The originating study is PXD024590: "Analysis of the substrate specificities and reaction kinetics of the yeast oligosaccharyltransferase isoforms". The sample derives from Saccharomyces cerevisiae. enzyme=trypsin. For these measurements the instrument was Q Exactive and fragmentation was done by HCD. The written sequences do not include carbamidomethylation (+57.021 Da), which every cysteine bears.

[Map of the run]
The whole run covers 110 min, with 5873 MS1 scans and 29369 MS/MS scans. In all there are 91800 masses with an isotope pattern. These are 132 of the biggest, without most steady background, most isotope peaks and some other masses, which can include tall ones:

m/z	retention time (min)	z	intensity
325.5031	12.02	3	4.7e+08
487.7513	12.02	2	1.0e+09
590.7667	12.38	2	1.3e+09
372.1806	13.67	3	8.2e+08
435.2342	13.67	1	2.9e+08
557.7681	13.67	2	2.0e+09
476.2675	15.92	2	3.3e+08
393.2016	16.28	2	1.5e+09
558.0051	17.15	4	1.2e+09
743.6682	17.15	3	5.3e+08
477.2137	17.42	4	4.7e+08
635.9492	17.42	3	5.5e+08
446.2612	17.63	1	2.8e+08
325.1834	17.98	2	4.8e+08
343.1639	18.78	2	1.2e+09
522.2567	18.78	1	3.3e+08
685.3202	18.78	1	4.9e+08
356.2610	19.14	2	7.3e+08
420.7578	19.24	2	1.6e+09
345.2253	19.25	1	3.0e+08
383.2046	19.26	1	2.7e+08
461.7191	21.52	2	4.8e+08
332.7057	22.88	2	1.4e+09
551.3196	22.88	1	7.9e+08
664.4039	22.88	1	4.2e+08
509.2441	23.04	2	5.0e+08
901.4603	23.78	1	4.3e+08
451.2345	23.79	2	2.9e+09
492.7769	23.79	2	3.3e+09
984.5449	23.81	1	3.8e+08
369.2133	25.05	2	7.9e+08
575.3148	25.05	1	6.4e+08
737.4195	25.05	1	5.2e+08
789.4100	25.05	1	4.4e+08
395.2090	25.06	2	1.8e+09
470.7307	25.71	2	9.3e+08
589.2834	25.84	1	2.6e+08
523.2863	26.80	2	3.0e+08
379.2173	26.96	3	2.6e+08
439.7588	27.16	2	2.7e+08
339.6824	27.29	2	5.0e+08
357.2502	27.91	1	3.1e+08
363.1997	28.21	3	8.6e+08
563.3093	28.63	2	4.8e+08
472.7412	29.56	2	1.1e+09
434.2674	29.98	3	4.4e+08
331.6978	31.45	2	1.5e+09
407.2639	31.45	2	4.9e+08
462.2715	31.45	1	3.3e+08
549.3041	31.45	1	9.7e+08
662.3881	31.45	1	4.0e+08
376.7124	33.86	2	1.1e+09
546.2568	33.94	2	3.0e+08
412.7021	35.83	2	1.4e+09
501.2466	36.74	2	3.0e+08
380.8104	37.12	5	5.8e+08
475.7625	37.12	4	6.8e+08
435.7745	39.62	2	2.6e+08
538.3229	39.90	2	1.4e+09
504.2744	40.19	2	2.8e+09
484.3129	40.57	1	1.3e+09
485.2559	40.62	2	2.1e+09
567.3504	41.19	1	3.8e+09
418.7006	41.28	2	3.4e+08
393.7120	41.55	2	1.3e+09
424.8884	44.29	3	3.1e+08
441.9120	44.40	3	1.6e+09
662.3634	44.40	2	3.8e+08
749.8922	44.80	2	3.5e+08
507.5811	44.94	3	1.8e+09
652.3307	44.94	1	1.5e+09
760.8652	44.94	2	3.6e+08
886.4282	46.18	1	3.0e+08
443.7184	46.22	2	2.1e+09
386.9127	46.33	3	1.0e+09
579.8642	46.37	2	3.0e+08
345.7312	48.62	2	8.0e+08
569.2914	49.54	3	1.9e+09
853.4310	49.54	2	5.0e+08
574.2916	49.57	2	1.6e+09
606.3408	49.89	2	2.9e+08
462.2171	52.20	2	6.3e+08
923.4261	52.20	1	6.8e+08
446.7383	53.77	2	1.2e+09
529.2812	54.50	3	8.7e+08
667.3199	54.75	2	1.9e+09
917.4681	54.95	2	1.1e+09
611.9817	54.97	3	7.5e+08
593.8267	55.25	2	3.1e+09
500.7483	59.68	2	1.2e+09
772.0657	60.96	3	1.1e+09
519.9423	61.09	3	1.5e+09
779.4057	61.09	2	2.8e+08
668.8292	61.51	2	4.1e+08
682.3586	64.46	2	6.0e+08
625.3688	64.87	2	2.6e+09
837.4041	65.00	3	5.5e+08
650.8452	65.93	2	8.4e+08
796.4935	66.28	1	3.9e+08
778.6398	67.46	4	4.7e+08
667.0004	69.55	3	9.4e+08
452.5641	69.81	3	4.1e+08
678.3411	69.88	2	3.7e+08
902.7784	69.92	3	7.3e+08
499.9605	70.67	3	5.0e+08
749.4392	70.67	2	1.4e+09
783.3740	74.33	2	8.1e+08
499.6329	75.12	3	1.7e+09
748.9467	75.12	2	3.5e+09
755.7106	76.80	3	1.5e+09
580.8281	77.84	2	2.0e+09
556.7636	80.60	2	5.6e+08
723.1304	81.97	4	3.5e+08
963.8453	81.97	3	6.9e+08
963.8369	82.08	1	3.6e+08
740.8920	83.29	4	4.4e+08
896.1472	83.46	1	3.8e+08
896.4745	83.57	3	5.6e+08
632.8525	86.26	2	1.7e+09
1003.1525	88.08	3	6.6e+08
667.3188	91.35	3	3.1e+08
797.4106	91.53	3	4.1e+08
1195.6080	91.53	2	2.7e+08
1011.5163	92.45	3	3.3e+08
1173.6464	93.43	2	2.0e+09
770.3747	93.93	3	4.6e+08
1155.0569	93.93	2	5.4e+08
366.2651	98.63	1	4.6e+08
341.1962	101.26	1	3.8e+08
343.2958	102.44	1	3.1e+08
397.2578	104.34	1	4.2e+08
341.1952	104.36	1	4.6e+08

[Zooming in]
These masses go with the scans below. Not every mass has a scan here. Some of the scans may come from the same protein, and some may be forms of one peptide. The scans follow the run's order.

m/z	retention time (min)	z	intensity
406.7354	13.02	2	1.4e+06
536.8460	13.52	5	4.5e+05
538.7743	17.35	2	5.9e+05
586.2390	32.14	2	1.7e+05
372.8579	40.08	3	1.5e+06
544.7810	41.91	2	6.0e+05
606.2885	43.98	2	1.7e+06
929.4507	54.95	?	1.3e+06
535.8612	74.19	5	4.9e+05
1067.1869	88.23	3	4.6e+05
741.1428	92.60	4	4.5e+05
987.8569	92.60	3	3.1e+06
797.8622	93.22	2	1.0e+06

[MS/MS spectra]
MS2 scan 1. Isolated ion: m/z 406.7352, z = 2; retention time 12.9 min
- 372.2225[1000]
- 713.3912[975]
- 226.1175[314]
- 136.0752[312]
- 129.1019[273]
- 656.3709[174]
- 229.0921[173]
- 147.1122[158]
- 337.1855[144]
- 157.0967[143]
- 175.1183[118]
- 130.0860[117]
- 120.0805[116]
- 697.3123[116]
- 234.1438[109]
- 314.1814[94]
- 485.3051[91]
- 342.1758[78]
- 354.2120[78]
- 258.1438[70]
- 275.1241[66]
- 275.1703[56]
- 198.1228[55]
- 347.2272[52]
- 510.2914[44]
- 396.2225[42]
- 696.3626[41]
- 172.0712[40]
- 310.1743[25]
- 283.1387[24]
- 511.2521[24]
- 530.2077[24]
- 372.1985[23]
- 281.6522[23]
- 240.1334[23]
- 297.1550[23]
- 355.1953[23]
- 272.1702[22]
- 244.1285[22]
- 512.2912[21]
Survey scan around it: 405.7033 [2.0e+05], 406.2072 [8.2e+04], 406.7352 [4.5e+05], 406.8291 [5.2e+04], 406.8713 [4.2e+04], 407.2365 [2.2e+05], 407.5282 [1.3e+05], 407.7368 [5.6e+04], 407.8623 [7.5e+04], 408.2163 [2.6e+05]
Possible identities: {"VGGNLPQK": "99%"}
Source protein: Tricalbin-3 (TCB3, Q03640)
Peak identities:
129.10  a2
130.09  y1-NH3
147.11  y1
157.10  b2
172.07  internal GN
198.12  internal PQ-CO
226.12  internal PQ
229.09  internal GGN
258.14  y2-NH3
275.17  y2
342.18  internal GGNL
354.21  y3-H2O
355.20  y3-NH3
372.22  y3
485.31  y4
656.37  y6
696.36  y7-NH3
713.39  y7

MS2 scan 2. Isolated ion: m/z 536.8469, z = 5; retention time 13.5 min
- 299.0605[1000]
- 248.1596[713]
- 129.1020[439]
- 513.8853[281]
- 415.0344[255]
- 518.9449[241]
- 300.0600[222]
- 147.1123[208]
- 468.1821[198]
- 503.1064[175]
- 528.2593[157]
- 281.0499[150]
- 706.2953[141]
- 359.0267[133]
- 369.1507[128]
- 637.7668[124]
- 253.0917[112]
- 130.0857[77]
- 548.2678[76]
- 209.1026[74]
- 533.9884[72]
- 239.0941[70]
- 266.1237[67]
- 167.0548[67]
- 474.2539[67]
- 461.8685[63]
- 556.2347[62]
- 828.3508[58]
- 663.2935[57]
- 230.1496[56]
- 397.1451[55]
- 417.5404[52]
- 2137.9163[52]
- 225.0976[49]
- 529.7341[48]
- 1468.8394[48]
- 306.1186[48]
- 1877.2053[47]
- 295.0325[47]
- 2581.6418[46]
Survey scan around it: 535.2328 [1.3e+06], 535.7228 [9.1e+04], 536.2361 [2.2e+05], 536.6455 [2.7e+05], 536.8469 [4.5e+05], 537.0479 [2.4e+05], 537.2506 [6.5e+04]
Possible identities: {"GSDHAPSGHHQYHQLINHDANDTK via the M+1 peak": "85%", "something unlisted": "15%"}
Source protein: Tricalbin-3 (TCB3, Q03640)
Peak identities:
129.10  y1-H2O
130.09  y1-NH3
147.11  y1
230.15  y2-H2O
248.16  y2
266.12  y5-NH3++
369.15  a4
397.15  b4
468.18  b5
513.89  b14+++
548.27  y5
556.23  b11++
637.77  b12++
663.29  y6
706.30  b13++

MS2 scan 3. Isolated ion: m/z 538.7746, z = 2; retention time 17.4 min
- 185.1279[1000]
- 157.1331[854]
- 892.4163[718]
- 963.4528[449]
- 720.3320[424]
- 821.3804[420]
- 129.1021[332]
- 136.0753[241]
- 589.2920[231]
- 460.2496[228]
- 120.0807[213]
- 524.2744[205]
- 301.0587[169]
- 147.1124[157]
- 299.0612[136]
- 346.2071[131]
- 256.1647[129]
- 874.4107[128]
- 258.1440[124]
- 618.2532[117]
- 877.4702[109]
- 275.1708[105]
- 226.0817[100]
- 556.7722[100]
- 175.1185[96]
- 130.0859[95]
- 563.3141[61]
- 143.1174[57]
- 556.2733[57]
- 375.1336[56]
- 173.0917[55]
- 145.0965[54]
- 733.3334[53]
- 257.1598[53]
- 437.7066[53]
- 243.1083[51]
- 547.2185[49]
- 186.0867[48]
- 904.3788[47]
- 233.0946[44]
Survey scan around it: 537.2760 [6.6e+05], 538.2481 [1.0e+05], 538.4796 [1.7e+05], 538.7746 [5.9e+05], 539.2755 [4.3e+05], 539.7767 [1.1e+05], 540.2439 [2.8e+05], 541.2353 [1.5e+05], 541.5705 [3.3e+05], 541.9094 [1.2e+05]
Possible identities: {"IAATMENAQK": "99%"}
Source protein: Maltose/maltodextrin-binding periplasmic protein (malE, P0AEX9, Escherichia coli)
Peak identities:
129.10  y1-H2O
130.09  y1-NH3
145.10  internal AT-CO
147.11  y1
157.13  a2
173.09  internal AT
185.13  b2
186.09  internal NA
233.09  internal TM
256.16  b3
257.16  y2-H2O
258.14  y2-NH3
275.17  y2
346.21  y3
375.13  internal MEN
437.71  y8-H2O++
460.25  y4
589.29  y5
720.33  y6
821.38  y7
874.41  y8-H2O
892.42  y8
963.45  y9

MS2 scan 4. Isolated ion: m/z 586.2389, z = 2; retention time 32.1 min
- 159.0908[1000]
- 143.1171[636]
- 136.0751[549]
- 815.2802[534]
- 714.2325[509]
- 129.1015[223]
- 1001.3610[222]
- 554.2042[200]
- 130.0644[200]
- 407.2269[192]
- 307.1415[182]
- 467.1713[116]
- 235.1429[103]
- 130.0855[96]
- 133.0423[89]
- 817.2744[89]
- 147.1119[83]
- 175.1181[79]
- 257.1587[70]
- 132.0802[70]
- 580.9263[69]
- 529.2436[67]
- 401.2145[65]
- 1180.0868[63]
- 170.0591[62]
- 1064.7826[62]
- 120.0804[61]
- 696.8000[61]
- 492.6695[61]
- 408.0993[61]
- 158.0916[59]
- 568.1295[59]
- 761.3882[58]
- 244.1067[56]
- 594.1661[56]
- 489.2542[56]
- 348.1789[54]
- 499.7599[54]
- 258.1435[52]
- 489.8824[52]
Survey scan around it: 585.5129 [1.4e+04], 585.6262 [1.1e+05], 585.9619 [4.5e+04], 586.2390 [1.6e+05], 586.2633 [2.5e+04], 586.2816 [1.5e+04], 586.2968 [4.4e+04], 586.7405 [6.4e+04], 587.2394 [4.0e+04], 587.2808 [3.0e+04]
Possible identities: {"GIWTCSCCK": "99%"}
Source protein: Large ribosomal subunit protein eL43A (RPL43A, P0CX25)
Peak identities:
129.10  y1-H2O
130.09  y1-NH3
133.04  C(cam) immonium
143.12  a2
147.11  y1
159.09  W immonium
307.14  y2
401.21  internal IWT
408.10  internal CSC
467.17  y3
492.67  y7-NH3++
554.20  y4
568.13  internal CSCC
714.23  y5
815.28  y6
1001.36  y7

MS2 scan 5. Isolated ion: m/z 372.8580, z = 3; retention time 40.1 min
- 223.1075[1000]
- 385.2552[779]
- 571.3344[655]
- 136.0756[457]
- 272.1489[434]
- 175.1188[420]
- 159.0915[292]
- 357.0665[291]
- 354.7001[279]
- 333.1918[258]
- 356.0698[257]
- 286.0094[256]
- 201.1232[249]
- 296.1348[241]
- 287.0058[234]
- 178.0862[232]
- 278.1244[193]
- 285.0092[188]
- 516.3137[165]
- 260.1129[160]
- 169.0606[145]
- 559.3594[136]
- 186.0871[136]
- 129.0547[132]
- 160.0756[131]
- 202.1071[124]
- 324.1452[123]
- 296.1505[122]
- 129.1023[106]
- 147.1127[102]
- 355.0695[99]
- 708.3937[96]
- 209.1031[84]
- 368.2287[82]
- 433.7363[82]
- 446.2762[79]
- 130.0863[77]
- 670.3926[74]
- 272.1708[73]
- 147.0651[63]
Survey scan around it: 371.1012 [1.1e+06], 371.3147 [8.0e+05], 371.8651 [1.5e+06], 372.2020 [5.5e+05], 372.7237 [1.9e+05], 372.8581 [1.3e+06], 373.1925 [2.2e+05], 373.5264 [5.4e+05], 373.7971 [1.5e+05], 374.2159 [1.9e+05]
Possible identities: {"SYSAHWPLR": "99%"}
Source protein: Acyl-CoA desaturase 1 (OLE1, P21147)
Peak identities:
136.08  Y immonium
159.09  W immonium
175.12  y1
209.10  internal AH
223.11  a2
278.12  internal SAH-H2O
296.13  internal SAH
296.15  internal HW-CO
324.15  internal HW
354.70  y5++
368.23  y3-NH3
385.26  y3
433.74  y7++
571.33  y4
708.39  y5

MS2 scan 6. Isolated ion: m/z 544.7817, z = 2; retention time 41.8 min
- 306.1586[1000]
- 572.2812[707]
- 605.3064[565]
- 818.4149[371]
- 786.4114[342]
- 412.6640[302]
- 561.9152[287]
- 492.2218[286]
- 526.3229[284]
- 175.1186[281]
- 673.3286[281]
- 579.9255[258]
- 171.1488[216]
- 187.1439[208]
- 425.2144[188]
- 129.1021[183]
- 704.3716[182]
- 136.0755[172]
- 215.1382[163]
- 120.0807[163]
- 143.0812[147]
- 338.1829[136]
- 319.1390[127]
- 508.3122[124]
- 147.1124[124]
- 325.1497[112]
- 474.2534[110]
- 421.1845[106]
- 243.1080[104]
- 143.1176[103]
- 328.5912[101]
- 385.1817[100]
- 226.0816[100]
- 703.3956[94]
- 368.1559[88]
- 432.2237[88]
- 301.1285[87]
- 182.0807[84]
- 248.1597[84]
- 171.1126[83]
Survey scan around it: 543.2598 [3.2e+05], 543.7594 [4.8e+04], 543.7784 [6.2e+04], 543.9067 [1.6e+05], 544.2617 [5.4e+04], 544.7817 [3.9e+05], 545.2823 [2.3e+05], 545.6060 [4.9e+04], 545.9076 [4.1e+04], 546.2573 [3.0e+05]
Possible identities: {"AAQNVLADMR": "99%"}
Source protein: Acyl-CoA desaturase 1 (OLE1, P21147)
Peak identities:
143.08  b2
175.12  y1
306.16  y2
368.16  b4-NH3
385.18  b4
421.18  y3
492.22  y4
605.31  y5
704.37  y6
818.41  y7

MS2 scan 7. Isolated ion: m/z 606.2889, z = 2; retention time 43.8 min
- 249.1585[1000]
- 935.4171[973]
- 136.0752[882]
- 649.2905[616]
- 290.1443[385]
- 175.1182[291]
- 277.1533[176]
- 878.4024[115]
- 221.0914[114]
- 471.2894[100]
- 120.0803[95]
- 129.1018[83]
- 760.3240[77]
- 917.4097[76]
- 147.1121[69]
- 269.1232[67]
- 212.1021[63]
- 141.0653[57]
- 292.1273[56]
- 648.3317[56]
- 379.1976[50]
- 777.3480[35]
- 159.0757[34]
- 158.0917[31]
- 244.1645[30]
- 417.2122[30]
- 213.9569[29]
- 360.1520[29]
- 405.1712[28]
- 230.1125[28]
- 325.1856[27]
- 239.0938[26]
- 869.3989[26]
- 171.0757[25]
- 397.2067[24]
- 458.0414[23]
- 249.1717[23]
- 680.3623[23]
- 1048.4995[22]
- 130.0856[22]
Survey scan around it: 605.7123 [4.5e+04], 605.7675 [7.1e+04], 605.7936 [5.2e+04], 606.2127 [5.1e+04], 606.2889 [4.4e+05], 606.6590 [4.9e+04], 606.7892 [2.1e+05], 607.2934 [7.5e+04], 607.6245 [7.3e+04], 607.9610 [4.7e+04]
Possible identities: {"YIGTQPFDDR": "99%"}
Source protein: Acyl-CoA desaturase 1 (OLE1, P21147)
Peak identities:
120.08  F immonium
136.08  Y immonium
141.07  internal GT-H2O
158.09  y1-NH3
159.08  internal GT
175.12  y1
212.10  internal TQ-H2O
230.11  internal TQ
249.16  a2
277.15  b2
290.14  y2
360.15  internal PFD
405.17  y3
417.21  b4-H2O
649.29  y5
760.32  y6-NH3
777.35  y6
878.40  y7
917.41  y8-H2O
935.42  y8
1048.50  y9

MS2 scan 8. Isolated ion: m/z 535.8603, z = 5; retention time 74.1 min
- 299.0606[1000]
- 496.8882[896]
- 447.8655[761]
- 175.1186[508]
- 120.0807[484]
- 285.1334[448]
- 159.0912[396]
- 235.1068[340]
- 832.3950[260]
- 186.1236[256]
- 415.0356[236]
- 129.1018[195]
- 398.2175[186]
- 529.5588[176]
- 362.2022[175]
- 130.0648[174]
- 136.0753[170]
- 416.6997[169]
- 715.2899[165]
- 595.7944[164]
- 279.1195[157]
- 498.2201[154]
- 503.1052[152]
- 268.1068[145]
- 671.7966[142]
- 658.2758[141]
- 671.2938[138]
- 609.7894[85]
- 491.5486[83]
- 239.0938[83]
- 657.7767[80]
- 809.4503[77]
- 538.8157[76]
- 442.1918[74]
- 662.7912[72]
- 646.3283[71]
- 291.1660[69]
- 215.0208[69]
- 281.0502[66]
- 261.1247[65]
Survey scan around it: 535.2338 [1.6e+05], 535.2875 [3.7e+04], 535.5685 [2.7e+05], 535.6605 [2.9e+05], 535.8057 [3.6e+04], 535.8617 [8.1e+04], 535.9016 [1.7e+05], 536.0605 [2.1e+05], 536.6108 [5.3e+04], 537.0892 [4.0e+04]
Possible identities: {"FHLDSDDKLFPWQNVGEFHASGK via the M+1 peak": "90%"}
Source protein: Tricalbin-3 (TCB3, Q03640)
Peak identities:
120.08  F immonium
129.10  y1-H2O
159.09  W immonium
186.12  y2-H2O
285.13  b2
291.17  y3
362.20  y4
398.22  b3
416.70  y8++
609.79  b10++
646.33  y6
832.40  y8

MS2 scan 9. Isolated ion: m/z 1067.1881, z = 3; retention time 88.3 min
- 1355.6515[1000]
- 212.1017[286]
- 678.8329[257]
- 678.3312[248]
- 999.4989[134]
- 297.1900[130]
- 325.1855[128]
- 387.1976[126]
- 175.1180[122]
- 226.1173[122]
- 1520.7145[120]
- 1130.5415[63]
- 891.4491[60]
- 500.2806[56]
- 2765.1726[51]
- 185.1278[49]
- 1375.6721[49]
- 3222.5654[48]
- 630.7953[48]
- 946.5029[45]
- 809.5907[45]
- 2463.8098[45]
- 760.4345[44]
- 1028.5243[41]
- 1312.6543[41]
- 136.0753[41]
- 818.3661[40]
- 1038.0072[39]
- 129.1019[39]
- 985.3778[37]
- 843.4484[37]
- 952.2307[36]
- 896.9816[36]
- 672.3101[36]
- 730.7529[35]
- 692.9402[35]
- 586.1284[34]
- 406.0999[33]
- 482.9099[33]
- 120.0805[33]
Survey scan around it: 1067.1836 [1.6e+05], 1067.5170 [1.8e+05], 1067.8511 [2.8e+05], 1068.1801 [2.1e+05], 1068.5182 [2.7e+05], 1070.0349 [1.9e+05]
Possible identities: {"IAATM(+15.99)ENAQKGEIM(+15.99)PNIPQMSAFWYAVR": "90%"}
Source protein: Maltose/maltodextrin-binding periplasmic protein (malE, P0AEX9, Escherichia coli)
Peak identities:
120.08  F immonium
136.08  Y immonium
175.12  y1
185.13  b2
212.10  internal PN
226.12  internal PQ
325.19  internal PNI
630.80  b12++
678.33  y11++
678.83  y11++ iso1
818.37  b8
999.50  y8
1130.54  y9
1355.65  y11
1520.71  b14

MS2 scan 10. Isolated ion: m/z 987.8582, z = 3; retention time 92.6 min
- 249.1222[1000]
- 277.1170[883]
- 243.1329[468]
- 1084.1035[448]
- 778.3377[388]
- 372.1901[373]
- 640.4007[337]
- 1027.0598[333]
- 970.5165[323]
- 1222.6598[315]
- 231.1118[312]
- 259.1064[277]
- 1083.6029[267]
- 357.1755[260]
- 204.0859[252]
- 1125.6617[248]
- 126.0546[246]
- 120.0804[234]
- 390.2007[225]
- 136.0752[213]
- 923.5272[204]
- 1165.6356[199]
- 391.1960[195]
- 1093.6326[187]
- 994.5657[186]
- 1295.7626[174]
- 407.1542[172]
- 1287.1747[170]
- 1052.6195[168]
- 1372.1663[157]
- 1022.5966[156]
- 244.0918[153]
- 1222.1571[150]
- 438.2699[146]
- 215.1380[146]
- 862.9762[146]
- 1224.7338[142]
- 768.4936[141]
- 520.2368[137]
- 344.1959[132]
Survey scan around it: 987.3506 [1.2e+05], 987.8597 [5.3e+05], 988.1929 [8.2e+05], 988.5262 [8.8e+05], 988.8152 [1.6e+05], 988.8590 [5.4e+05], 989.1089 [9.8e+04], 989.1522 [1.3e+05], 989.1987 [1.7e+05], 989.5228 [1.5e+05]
Possible identities: {"EFLENYLLTDEGLEAVNKDKPLGAVAL": "90%"}
Source protein: Maltose/maltodextrin-binding periplasmic protein (malE, P0AEX9, Escherichia coli)
Peak identities:
120.08  F immonium
136.08  Y immonium
215.14  internal LT
243.13  internal LE
244.09  internal EN
249.12  a2
259.11  b2-H2O
277.12  b2
357.18  internal LEN
372.19  b3-H2O
390.20  b3
391.20  internal NYL
407.15  internal ENY
438.27  internal PLGAV
520.24  internal LENY
640.40  y7
768.49  y8
778.34  b6-H2O
970.52  y19++
1027.06  y20++
1083.60  y21++
1084.10  y21++ iso1
1125.66  y11
1222.16  y23++
1222.66  y23++ iso1
1224.73  y12
1295.76  y13

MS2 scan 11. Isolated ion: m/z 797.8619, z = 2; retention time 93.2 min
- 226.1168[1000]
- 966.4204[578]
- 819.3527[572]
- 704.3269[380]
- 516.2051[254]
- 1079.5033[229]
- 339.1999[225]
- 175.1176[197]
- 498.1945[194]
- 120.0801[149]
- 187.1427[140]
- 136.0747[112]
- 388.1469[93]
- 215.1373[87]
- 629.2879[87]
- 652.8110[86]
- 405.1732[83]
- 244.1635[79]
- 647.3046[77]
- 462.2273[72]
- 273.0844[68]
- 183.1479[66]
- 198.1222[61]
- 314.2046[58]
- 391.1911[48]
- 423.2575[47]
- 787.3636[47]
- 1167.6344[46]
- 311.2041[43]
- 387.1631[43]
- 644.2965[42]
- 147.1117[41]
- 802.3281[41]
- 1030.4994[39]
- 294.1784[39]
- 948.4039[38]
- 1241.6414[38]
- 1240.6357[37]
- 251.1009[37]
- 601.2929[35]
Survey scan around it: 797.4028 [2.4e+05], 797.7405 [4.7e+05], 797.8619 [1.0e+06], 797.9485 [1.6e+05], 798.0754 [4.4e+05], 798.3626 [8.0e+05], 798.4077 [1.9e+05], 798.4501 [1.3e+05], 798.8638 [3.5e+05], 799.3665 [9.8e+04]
Possible identities: unassigned

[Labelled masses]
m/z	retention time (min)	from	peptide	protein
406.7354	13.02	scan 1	VGGNLPQK	TCB3
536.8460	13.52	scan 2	GSDHAPSGHHQYHQLINHDANDTK via the M+1 peak	TCB3
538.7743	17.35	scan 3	IAATMENAQK	malE
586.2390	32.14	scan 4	GIWTCSCCK	RPL43A
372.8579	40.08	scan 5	SYSAHWPLR	OLE1
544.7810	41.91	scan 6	AAQNVLADMR	OLE1
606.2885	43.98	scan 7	YIGTQPFDDR	OLE1
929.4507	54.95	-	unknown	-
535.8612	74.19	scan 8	FHLDSDDKLFPWQNVGEFHASGK via the M+1 peak	TCB3
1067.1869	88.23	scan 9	IAATM(+15.99)ENAQKGEIM(+15.99)PNIPQMSAFWYAVR	malE
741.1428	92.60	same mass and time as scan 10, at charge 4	EFLENYLLTDEGLEAVNKDKPLGAVAL	malE
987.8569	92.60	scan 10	EFLENYLLTDEGLEAVNKDKPLGAVAL	malE
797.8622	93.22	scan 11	unknown	-

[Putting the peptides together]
- Scans 1, 2 and 8: 3 peptides of Tricalbin-3 (TCB3, Q03640). These scans cover residues 25-32, 40-63 and 162-184 of its 1545 residues.
- Scans 3, 9 and 10: 3 peptides of Maltose/maltodextrin-binding periplasmic protein (malE, P0AEX9, Escherichia coli). These scans cover residues 304-330 and 343-370 of its 396 residues.
- Scans 5, 6 and 7: 3 peptides of Acyl-CoA desaturase 1 (OLE1, P21147). These scans cover residues 168-176, 307-316 and 473-482 of its 510 residues.